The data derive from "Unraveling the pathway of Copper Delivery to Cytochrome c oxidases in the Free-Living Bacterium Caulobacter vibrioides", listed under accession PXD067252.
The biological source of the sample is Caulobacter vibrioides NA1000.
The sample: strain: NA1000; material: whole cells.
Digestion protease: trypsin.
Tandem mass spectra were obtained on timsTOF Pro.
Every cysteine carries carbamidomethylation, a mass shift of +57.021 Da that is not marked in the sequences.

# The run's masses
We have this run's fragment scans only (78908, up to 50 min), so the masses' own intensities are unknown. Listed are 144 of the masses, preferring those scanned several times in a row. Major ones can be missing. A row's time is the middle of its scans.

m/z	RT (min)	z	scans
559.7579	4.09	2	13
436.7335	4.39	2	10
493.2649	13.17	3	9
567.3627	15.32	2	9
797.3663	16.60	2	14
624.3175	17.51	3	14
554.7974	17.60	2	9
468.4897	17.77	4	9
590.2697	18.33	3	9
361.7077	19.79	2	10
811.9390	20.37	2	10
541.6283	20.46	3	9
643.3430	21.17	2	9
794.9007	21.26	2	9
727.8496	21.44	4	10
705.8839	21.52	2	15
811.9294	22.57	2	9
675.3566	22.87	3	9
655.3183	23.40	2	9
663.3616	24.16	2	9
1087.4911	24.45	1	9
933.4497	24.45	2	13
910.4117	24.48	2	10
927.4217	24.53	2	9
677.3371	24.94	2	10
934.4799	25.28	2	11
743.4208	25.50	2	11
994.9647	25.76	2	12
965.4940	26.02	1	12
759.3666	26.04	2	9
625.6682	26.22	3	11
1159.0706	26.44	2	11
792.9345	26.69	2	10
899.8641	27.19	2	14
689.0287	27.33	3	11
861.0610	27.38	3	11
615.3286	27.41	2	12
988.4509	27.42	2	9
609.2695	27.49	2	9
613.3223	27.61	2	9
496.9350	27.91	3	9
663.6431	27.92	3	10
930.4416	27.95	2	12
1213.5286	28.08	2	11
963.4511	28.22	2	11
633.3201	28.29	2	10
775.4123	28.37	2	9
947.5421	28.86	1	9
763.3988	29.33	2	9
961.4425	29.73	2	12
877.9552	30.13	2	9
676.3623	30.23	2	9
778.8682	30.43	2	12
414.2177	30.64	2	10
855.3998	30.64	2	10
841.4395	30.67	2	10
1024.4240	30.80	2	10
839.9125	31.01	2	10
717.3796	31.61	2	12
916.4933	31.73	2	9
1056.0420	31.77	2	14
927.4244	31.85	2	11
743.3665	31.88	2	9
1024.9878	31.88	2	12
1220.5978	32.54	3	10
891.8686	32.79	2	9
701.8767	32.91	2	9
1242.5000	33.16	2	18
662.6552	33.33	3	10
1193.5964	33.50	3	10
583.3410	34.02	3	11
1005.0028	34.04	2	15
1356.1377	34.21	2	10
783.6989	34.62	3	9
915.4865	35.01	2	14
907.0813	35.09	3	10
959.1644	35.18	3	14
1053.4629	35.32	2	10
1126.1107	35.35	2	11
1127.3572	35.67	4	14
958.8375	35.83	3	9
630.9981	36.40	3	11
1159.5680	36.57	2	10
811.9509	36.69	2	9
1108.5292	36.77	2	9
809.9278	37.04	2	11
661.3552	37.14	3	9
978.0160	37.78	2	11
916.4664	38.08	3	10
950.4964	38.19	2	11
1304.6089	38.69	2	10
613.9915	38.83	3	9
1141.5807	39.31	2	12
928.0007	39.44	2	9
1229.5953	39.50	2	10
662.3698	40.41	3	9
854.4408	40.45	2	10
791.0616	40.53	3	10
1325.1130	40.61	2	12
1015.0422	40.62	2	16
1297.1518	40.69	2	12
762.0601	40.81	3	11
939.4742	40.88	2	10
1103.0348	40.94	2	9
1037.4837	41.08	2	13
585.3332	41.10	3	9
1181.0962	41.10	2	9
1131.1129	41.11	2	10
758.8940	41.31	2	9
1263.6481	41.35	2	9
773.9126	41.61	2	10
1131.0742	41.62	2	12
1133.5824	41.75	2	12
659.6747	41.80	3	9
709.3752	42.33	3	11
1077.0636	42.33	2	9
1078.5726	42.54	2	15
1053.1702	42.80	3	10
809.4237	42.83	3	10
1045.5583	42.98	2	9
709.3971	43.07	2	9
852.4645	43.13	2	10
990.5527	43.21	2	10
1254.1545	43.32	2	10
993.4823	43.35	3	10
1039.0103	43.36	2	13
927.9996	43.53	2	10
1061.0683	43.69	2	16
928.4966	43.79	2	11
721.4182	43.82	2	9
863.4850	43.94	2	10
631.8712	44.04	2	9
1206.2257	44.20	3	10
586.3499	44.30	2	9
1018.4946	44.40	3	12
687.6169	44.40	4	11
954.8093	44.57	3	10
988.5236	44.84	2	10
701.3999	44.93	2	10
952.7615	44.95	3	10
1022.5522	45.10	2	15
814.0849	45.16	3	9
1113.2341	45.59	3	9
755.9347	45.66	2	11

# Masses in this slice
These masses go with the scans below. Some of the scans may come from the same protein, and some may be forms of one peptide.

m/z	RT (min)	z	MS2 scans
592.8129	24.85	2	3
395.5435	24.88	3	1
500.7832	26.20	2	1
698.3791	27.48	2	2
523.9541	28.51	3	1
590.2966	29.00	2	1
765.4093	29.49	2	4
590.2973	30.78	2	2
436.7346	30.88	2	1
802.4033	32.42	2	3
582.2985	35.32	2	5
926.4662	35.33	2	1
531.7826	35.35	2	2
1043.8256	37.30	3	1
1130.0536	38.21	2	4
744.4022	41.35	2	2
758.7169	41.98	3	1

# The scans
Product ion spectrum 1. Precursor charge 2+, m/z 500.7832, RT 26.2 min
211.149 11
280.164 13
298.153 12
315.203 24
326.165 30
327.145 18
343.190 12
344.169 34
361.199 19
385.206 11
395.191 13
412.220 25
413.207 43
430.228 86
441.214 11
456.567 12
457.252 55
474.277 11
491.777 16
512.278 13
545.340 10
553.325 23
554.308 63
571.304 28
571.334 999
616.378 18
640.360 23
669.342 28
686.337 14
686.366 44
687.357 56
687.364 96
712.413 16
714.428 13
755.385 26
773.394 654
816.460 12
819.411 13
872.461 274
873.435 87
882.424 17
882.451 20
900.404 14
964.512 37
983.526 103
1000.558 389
Fragment assignments:
m/z 315.203: b(3)
m/z 343.190: y(2)-H2O
m/z 344.169: y(2)-NH3
m/z 361.199: y(2)
m/z 412.220: b(4)-H2O
m/z 413.207: b(4)-NH3
m/z 430.228: b(4)
m/z 457.252: y(3)-NH3
m/z 474.277: y(3)
m/z 491.777: precursor-H2O²⁺
m/z 553.325: y(4)-H2O
m/z 554.308: y(4)-NH3
m/z 571.334: y(4)
m/z 640.360: b(6)
m/z 669.342: y(5)-NH3
m/z 686.366: y(5)
m/z 755.385: y(6)-H2O
m/z 773.394: y(6)
m/z 872.461: y(7)
m/z 1000.558: precursor
Best hit: KVSDPLWR
Reliability: 0.99

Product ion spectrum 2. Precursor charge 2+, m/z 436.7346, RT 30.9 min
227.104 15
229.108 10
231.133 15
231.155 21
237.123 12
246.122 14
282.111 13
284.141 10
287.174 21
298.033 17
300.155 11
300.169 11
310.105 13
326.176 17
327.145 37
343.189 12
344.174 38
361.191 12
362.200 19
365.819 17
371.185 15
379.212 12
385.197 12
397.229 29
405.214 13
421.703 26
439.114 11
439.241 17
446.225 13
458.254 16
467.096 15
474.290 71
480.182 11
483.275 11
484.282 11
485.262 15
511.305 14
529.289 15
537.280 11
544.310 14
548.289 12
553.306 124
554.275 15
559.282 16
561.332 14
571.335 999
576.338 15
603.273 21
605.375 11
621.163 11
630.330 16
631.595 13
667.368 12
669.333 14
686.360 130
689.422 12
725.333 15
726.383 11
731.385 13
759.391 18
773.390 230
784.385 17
Compared with scan 1, this peptide measures about 128.10 Da lighter. Recurring here: that scan's y(4), y(5) and y(6).
Fragment assignments:
m/z 300.169: int. LW
m/z 343.189: y(2)-H2O
m/z 344.174: y(2)-NH3
m/z 474.290: y(3)
m/z 571.335: y(4)
m/z 669.333: y(5)-NH3
m/z 686.360: y(5)
m/z 773.390: y(6)
Best hit: VSDPLWR
Reliability: 0.99

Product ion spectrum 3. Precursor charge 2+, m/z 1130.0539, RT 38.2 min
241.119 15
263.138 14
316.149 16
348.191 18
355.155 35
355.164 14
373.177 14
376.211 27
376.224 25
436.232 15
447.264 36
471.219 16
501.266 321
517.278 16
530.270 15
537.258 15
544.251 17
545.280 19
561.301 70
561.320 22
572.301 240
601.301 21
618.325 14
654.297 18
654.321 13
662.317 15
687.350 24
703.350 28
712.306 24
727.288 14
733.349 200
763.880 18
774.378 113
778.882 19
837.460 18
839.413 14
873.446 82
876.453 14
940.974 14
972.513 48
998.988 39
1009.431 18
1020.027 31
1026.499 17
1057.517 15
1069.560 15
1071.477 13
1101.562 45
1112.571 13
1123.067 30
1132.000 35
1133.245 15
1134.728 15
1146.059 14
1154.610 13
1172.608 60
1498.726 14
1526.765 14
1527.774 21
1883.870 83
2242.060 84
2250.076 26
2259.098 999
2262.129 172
Fragment assignments:
m/z 263.138: b(2)
m/z 316.149: y(3)-NH3
m/z 348.191: int. YLA
m/z 355.164: int. PEGA
m/z 376.224: b(3)
m/z 447.264: b(4)
m/z 501.266: y(5)
m/z 561.301: b(5)
m/z 572.301: y(6)
m/z 601.301: b(6)-NH3
m/z 618.325: b(6)
m/z 703.350: y(7)
m/z 733.349: b(7)
m/z 763.880: y(16)²⁺
m/z 774.378: y(8)
m/z 873.446: y(9)
m/z 972.513: y(10)
m/z 998.988: y(21)²⁺
m/z 1101.562: y(11)
m/z 1172.608: y(12)
m/z 1526.765: y(16)
m/z 1527.774: y(16) M+1
m/z 1883.870: y(20)
m/z 2259.098: precursor
Best hit: VYLANGDPEGAAEVVAMAPADAK
Reliability: 0.99

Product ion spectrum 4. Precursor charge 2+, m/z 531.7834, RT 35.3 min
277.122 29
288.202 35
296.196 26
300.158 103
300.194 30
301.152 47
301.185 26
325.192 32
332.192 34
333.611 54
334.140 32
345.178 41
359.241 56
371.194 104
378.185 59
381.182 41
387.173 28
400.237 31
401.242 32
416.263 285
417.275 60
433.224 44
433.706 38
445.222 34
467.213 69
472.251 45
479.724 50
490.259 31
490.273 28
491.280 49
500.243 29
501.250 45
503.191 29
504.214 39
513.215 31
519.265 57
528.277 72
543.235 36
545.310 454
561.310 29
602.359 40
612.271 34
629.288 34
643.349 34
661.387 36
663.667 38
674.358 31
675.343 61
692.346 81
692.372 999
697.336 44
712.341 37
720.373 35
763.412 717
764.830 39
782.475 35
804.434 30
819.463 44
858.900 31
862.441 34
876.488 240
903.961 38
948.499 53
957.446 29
Fragment assignments:
m/z 277.122: int. FE
m/z 288.202: y(2)
m/z 300.158: b(3)
m/z 334.140: int. FEG
m/z 359.241: y(3)
m/z 371.194: b(4)
m/z 416.263: y(4)
m/z 500.243: b(5)-H2O
m/z 528.277: y(5)-NH3
m/z 545.310: y(5)
m/z 629.288: b(6)-H2O
m/z 674.358: y(6)-H2O
m/z 675.343: y(6)-NH3
m/z 692.372: y(6)
m/z 763.412: y(7)
m/z 876.488: y(8)
Best hit: GELAFEGALR
Reliability: 0.99

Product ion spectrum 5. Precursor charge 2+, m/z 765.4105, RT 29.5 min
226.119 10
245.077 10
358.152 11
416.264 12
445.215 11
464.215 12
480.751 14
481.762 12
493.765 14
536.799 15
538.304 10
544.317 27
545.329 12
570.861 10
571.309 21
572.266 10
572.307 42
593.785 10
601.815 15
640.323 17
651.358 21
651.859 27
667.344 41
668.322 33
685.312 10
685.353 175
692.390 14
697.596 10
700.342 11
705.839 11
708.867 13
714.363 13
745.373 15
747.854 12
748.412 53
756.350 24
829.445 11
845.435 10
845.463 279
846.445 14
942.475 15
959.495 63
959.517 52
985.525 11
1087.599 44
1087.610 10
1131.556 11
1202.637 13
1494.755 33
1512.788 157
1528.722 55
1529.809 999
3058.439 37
Fragment assignments:
m/z 416.264: y(3)
m/z 544.317: y(5)
m/z 571.309: b(5)
m/z 601.815: y(11)²⁺
m/z 651.358: y(12)²⁺
m/z 651.859: y(12)²⁺ M+1
m/z 667.344: b(6)-H2O
m/z 668.322: b(6)-NH3
m/z 685.353: b(6)
m/z 700.342: y(13)-NH3²⁺
m/z 708.867: y(13)²⁺
m/z 748.412: y(7)
m/z 845.463: y(8)
m/z 942.475: y(9)-NH3
m/z 959.495: y(9)
m/z 1087.599: y(10)
m/z 1202.637: y(11)
m/z 1529.809: precursor
Best hit: IDVDKNPGFAGQLR
Reliability: 0.99

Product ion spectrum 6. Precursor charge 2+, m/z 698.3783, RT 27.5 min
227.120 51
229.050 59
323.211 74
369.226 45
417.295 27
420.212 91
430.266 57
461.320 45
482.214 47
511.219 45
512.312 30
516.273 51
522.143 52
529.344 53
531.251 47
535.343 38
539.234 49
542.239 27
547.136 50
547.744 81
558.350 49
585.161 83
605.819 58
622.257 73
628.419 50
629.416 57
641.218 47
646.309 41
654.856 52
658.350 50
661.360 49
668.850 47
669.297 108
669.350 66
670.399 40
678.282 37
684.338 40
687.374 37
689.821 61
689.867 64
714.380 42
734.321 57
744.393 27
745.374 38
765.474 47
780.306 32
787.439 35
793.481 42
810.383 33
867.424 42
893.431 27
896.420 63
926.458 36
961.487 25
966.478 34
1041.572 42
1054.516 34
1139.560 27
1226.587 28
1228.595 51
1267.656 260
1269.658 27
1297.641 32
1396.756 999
Fragment assignments:
m/z 512.312: y(5)-NH3
m/z 529.344: y(5)
m/z 542.239: b(6)-H2O
m/z 628.419: y(6)
m/z 689.867: precursor-NH3²⁺
m/z 765.474: y(7)
m/z 867.424: b(9)
m/z 1267.656: y(13)
Best hit: KDMGGAAHVLALGR
Reliability: 0.90

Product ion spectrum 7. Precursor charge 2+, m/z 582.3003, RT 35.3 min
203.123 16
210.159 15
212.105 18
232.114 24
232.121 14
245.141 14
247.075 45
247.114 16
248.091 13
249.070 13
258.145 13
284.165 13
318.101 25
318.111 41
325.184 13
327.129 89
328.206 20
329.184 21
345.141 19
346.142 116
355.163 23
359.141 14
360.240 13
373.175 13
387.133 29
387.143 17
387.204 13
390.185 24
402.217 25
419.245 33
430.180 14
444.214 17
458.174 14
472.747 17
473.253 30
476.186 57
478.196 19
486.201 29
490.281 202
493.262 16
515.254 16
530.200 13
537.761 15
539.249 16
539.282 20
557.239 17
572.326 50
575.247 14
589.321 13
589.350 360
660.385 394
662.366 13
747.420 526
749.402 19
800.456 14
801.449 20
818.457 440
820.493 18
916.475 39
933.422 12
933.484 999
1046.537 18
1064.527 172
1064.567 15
Fragment assignments:
m/z 203.123: a(2)
m/z 247.075: int. MD
m/z 258.145: int. SAV
m/z 318.111: int. MDA
m/z 329.184: int. ASAV
m/z 345.141: int. DASA
m/z 346.142: b(3)
m/z 402.217: y(3)-NH3
m/z 419.245: y(3)
m/z 473.253: y(4)-NH3
m/z 486.201: b(5)-H2O
m/z 490.281: y(4)
m/z 557.239: b(6)-H2O
m/z 572.326: y(5)-NH3
m/z 575.247: b(6)
m/z 589.350: y(5)
m/z 660.385: y(6)
m/z 747.420: y(7)
m/z 800.456: y(8)-H2O
m/z 818.457: y(8)
m/z 933.484: y(9)
m/z 1064.527: y(10)
Best hit: VMDASAVALMR
Reliability: 0.99

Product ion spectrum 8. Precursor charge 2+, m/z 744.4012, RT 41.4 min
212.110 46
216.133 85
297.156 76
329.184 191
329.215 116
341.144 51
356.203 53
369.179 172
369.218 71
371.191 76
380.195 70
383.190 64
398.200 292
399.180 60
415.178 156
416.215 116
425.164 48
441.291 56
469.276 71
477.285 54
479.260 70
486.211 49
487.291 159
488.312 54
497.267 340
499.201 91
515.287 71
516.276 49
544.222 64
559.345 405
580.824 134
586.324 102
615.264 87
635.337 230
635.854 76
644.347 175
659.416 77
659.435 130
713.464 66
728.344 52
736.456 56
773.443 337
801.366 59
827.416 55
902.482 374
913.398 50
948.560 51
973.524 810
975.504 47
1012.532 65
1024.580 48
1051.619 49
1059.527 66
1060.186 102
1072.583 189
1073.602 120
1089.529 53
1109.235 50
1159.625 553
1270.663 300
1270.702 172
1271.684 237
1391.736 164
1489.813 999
Fragment assignments:
m/z 329.184: b(3)
m/z 398.200: b(4)-H2O
m/z 416.215: b(4)
m/z 487.291: a(5)
m/z 488.312: y(4)
m/z 497.267: b(5)-H2O
m/z 515.287: b(5)
m/z 559.345: y(5)
m/z 586.324: b(6)
m/z 635.337: y(12)-H2O²⁺
m/z 644.347: y(12)²⁺
m/z 773.443: y(7)
m/z 902.482: y(8)
m/z 973.524: y(9)
m/z 1072.583: y(10)
m/z 1159.625: y(11)
m/z 1270.663: y(12)-NH3
Best hit: TVQSVAEDVAEIVK
Reliability: 0.99

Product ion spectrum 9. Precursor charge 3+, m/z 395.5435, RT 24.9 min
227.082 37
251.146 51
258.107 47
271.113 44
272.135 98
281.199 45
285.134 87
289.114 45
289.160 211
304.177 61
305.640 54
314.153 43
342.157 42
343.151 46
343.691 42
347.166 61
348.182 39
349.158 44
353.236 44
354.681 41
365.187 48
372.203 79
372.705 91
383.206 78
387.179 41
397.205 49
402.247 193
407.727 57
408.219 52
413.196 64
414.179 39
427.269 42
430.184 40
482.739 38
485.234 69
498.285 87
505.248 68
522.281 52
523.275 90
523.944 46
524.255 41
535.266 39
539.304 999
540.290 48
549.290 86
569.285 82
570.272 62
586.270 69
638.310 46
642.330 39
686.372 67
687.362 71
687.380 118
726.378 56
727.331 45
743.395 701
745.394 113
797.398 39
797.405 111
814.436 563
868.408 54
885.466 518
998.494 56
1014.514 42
Fragment assignments:
m/z 272.135: y(2)-NH3
m/z 285.134: int. FH
m/z 289.160: y(2)
m/z 342.157: int. GFH
m/z 343.691: y(5)²⁺
m/z 372.203: y(6)²⁺
m/z 402.247: y(3)
m/z 413.196: int. AGFH
m/z 522.281: y(4)-NH3
m/z 539.304: y(4)
m/z 686.372: y(5)
m/z 726.378: y(6)-NH3
m/z 743.395: y(6)
m/z 797.405: y(7)-NH3
m/z 814.436: y(7)
m/z 885.466: y(8)
m/z 1014.514: y(9)
Best hit: VAEAAGFHLNR
Reliability: 0.99

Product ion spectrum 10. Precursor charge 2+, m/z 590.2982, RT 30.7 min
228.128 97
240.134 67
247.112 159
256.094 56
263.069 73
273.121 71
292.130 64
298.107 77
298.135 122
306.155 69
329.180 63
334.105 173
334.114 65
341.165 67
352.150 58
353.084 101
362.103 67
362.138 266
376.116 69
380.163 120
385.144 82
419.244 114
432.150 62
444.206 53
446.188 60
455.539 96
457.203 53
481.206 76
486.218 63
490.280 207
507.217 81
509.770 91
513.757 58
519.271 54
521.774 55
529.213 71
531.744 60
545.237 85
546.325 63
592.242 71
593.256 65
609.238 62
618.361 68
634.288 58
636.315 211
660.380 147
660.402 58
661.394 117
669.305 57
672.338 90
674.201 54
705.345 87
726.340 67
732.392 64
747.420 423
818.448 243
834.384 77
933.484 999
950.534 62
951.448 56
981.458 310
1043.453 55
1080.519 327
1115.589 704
Against scan 7, this peptide measures about 16.00 Da heavier. Recurring here: that scan's y(3), y(4), y(6), y(7), y(8) and y(9). Moved by the same mass: scan 7's b(3) to 362.138, y(10) to 1080.519.
Fragment assignments:
m/z 247.112: b(2)
m/z 306.155: y(2)
m/z 329.180: int. ASAV
m/z 334.105: int. M(+15.99)DA
m/z 362.138: b(3)
m/z 419.244: y(3)
m/z 490.280: y(4)
m/z 660.380: y(6)
m/z 747.420: y(7)
m/z 818.448: y(8)
m/z 933.484: y(9)
m/z 1080.519: y(10)
Best hit: VM(+15.99)DASAVALMR
Reliability: 0.99

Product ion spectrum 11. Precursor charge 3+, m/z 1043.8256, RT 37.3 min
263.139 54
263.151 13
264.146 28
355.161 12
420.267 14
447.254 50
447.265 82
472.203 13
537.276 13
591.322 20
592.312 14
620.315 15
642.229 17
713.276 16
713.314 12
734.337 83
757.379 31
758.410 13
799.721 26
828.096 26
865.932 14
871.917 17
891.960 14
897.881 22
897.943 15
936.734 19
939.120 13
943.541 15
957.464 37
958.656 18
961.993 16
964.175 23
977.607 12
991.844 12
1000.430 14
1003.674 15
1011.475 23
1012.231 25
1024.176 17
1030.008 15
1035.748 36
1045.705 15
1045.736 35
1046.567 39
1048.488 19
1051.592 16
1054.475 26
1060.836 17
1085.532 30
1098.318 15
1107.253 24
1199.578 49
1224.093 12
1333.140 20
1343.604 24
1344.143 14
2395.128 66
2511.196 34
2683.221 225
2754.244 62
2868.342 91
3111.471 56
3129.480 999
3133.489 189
Compared with scan 3, the neutral mass is about 870.36 Da heavier. Shared peaks include scan 3's b(2) and b(4). Shifted by that mass: scan 3's y(20) to 2754.244 (y(28) here).
Fragment assignments:
m/z 263.139: b(2)
m/z 264.146: y(5)-H2O²⁺
m/z 355.161: int. PEGA
m/z 447.265: b(4)
m/z 734.337: b(7)
m/z 757.379: y(7)
m/z 871.917: y(17)²⁺
m/z 1000.430: b(10)-NH3
m/z 1048.488: y(21)-NH3²⁺
m/z 1085.532: y(22)²⁺
m/z 2511.196: y(25)
m/z 2683.221: y(27)
m/z 2754.244: y(28)
m/z 3129.480: precursor
Best hit: VYLAN(+0.98)GDPEGAAEVVAM(+15.99)APADAKDPDLDAAR
Reliability: 0.85
Other possibilities: other, 0.15

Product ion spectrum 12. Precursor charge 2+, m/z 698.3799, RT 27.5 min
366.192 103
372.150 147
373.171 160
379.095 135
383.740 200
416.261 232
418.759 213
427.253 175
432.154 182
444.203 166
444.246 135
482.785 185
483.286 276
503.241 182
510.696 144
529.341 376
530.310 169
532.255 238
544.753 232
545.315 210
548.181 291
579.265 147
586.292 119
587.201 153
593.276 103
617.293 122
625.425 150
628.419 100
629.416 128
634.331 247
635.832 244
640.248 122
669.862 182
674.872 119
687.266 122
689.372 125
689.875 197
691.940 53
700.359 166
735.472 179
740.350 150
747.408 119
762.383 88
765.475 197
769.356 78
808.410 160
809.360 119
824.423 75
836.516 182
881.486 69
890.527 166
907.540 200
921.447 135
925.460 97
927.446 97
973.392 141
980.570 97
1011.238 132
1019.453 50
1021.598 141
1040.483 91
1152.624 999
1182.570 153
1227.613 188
The same precursor as scan 6 and at about the same time. Recurring here: that scan's y(5), y(6) and y(7).
Fragment assignments:
m/z 416.261: y(4)
m/z 418.759: y(8)²⁺
m/z 482.785: y(10)²⁺
m/z 529.341: y(5)
m/z 628.419: y(6)
m/z 634.331: y(13)²⁺
m/z 689.372: precursor-H2O²⁺
m/z 689.875: precursor-NH3²⁺
m/z 765.475: y(7)
m/z 836.516: y(8)
m/z 890.527: y(9)-NH3
m/z 907.540: y(9)
m/z 1021.598: y(11)
m/z 1152.624: y(12)
Best hit: KDMGGAAHVLALGR
Reliability: 0.99

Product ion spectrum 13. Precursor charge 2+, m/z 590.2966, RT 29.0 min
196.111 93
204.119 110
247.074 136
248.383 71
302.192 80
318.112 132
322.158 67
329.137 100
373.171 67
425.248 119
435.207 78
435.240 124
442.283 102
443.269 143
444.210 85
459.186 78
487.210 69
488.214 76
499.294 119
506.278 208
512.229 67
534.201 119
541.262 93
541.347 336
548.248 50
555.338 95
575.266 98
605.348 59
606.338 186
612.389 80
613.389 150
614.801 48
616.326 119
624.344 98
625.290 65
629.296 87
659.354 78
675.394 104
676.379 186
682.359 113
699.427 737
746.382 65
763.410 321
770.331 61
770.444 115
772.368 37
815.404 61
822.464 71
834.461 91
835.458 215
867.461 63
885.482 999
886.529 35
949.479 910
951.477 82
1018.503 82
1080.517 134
Relative to scan 7, this peptide measures about 15.99 Da heavier. Shifted by that mass: scan 7's y(3) to 435.240, y(4) to 506.278, y(5) to 605.348, y(6) to 676.379, y(7) to 763.410.
Fragment assignments:
m/z 318.112: int. MDA
m/z 322.158: y(2)
m/z 435.240: y(3)
m/z 442.283: y(4)-CH4SO
m/z 506.278: y(4)
m/z 541.347: y(5)-CH4SO
m/z 605.348: y(5)
m/z 612.389: y(6)-CH4SO
m/z 659.354: y(6)-NH3
m/z 676.379: y(6)
m/z 746.382: y(7)-NH3
m/z 763.410: y(7)
m/z 834.461: y(8)
m/z 885.482: y(9)-CH4SO
m/z 949.479: y(9)
m/z 1080.517: y(10)
Best hit: VMDASAVALM(+15.99)R
Reliability: 0.99

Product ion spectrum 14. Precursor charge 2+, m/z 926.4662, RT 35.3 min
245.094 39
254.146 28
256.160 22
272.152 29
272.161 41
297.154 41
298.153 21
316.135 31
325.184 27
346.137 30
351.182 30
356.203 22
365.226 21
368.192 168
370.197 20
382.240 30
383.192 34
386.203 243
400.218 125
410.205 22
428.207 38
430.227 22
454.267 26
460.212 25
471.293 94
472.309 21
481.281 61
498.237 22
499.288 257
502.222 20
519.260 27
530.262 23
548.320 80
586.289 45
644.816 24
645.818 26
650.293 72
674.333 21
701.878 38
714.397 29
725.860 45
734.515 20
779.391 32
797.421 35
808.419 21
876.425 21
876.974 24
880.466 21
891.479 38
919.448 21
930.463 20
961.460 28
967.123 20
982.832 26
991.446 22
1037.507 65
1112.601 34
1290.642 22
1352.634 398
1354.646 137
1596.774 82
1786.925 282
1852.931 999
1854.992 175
Fragment assignments:
m/z 650.293: y(6)
m/z 891.479: y(8)
m/z 961.460: b(10)
m/z 1112.601: y(11)-CH4SO
m/z 1596.774: y(15)
Best hit: GVVFDTGGLDIKPSSGM(+15.99)R
Reliability: 0.60
Other possibilities: VQSAIPM(+15.99)ATVCEPYIR isolated at M+1, 0.10; other, 0.30
Another sequence also explains some of the peaks.

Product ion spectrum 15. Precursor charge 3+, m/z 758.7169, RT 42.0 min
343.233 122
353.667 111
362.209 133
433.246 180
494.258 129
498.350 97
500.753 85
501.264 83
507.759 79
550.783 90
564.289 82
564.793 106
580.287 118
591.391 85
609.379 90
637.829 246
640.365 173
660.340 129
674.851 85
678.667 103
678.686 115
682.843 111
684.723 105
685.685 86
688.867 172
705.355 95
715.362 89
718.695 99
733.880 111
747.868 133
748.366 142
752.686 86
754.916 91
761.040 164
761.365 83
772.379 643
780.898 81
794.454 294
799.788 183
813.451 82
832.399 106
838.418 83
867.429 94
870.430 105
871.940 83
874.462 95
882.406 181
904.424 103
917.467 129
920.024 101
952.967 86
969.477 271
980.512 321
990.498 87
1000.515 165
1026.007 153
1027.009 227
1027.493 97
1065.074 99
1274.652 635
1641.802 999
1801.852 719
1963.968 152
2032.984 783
Fragment assignments:
m/z 343.233: y(3)
m/z 362.209: b(7)²⁺
m/z 433.246: b(9)²⁺
m/z 500.753: y(10)²⁺
m/z 564.289: b(11)²⁺
m/z 564.793: b(11)²⁺ M+1
m/z 637.829: b(12)²⁺
m/z 715.362: y(7)
m/z 772.379: y(8)
m/z 794.454: b(8)
m/z 980.512: b(10)
m/z 1274.652: b(12)
m/z 1801.852: y(18)-NH3
Best hit: REGLGPLAADFFVEGGDAEPVK
Reliability: 0.90

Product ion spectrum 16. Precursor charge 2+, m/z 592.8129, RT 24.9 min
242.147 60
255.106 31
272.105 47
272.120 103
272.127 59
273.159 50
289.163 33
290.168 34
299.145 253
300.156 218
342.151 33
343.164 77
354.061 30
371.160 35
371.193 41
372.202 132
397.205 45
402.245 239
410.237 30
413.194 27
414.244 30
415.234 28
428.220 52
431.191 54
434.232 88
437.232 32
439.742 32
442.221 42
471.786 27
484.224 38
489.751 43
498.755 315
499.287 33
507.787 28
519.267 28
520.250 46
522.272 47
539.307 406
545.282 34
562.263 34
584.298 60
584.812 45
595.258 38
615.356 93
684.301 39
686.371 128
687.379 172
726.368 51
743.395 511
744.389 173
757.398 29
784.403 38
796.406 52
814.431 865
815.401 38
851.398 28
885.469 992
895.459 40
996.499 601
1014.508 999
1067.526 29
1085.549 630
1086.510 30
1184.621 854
Same neutral mass as scan 9, at another charge and at about the same time. Recurring here: scan 9's y(3), y(4), y(5), y(6), y(6)²⁺, y(7), y(8) and y(9).
Fragment assignments:
m/z 289.163: y(2)
m/z 300.156: b(3)
m/z 343.164: int. AEAA
m/z 371.193: b(4)
m/z 372.202: y(6)²⁺
m/z 402.245: y(3)
m/z 413.194: int. AGFH
m/z 498.755: y(9)-H2O²⁺
m/z 522.272: y(4)-NH3
m/z 539.307: y(4)
m/z 584.298: precursor-NH3²⁺
m/z 686.371: y(5)
m/z 726.368: y(6)-NH3
m/z 743.395: y(6)
m/z 814.431: y(7)
m/z 885.469: y(8)
m/z 996.499: y(9)-H2O
m/z 1014.508: y(9)
m/z 1067.526: y(10)-H2O
m/z 1085.549: y(10)
m/z 1184.621: precursor
Best hit: VAEAAGFHLNR
Reliability: 0.99

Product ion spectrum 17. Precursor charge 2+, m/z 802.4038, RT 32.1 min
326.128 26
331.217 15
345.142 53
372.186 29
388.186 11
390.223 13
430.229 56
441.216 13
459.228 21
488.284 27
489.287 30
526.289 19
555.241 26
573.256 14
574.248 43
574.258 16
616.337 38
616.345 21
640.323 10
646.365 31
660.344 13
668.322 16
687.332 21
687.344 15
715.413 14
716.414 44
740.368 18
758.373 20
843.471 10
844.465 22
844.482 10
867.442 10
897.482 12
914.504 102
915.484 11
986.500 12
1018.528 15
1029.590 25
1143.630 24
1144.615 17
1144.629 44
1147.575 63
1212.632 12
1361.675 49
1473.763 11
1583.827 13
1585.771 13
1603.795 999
Fragment assignments:
m/z 331.217: y(2)
m/z 646.365: y(5)
m/z 1018.528: y(9)
m/z 1147.575: y(10)
m/z 1361.675: y(12)
m/z 1603.795: precursor
Best hit: LEVDESGLDSLDRR
Reliability: 0.90

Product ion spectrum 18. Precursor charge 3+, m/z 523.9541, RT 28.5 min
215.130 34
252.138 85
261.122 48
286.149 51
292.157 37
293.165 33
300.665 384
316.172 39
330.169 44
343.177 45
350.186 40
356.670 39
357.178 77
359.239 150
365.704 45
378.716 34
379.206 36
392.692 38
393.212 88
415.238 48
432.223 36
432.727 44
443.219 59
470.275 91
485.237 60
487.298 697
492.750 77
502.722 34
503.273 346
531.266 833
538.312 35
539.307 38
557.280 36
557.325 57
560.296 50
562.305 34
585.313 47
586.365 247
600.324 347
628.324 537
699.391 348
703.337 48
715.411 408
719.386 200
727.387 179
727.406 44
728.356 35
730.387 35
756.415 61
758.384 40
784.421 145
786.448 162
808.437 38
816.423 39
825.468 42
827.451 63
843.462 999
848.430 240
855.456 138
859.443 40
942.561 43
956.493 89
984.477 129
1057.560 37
Fragment assignments:
m/z 261.122: int. YP
m/z 357.178: int. EVQ
m/z 359.239: y(3)
m/z 470.275: y(4)-NH3
m/z 487.298: y(4)
m/z 492.750: b(10)²⁺
m/z 503.273: a(5)
m/z 531.266: b(5)
m/z 586.365: y(5)
m/z 600.324: a(6)
m/z 628.324: b(6)
m/z 699.391: a(7)
m/z 715.411: y(6)
m/z 727.387: b(7)
m/z 756.415: a(8)
m/z 784.421: b(8)
m/z 786.448: y(7)
m/z 825.468: y(8)-H2O
m/z 827.451: a(9)
m/z 843.462: y(8)
m/z 855.456: b(9)
m/z 956.493: a(10)
m/z 984.477: b(10)
Best hit: GRPGYPVGAEVQAIR
Reliability: 0.99

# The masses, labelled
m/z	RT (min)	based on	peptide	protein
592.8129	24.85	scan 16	VAEAAGFHLNR	Phosphoserine phosphatase (A0A0H3C974)
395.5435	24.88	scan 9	VAEAAGFHLNR	Phosphoserine phosphatase (A0A0H3C974)
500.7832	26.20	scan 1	KVSDPLWR	Leucyl aminopeptidase (A0A0H3CDR6)
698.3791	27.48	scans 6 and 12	KDMGGAAHVLALGR	Leucyl aminopeptidase (A0A0H3CDR6)
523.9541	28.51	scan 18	GRPGYPVGAEVQAIR	Leucyl aminopeptidase (A0A0H3CDR6)
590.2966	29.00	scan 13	VMDASAVALM(+15.99)R	pyrH
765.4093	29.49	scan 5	IDVDKNPGFAGQLR	Thioredoxin (A0A0H3C5Z7)
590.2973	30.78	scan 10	VM(+15.99)DASAVALMR	pyrH
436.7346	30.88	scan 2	VSDPLWR	Leucyl aminopeptidase (A0A0H3CDR6)
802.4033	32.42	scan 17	LEVDESGLDSLDRR	ruvB
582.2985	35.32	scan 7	VMDASAVALMR	pyrH
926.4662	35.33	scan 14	GVVFDTGGLDIKPSSGM(+15.99)R (uncertain)	Leucyl aminopeptidase (A0A0H3CDR6), if the peptide is right
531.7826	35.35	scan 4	GELAFEGALR	Phosphoserine phosphatase (A0A0H3C974)
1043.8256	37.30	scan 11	VYLAN(+0.98)GDPEGAAEVVAM(+15.99)APADAKDPDLDAAR	Thioredoxin (A0A0H3C5Z7)
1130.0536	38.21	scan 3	VYLANGDPEGAAEVVAMAPADAK	Thioredoxin (A0A0H3C5Z7)
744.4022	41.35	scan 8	TVQSVAEDVAEIVK	pyrH
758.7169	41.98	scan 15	REGLGPLAADFFVEGGDAEPVK	Phosphoserine phosphatase (A0A0H3C974)

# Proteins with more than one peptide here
- Scans 1, 2, 6, 12 and 18: 4 peptides of Leucyl aminopeptidase (CCNA_03032, A0A0H3CDR6). These scans cover residues 254-267, 374-381 and 440-454 of its 466 residues. Scan 14 may belong here too.
- Scans 3, 5 and 11: 3 peptides of Thioredoxin (CCNA_00109, A0A0H3C5Z7). These scans cover residues 73-86 and 173-203 of its 299 residues.
- Scans 4, 9, 15 and 16: 3 peptides of Phosphoserine phosphatase (CCNA_02182, A0A0H3C974). These scans cover residues 36-57, 117-126 and 182-192 of its 292 residues.
- Scans 7, 8, 10 and 13: 2 peptides of Uridylate kinase (pyrH, Q9A705). These scans cover residues 34-47 and 200-210 of its 246 residues.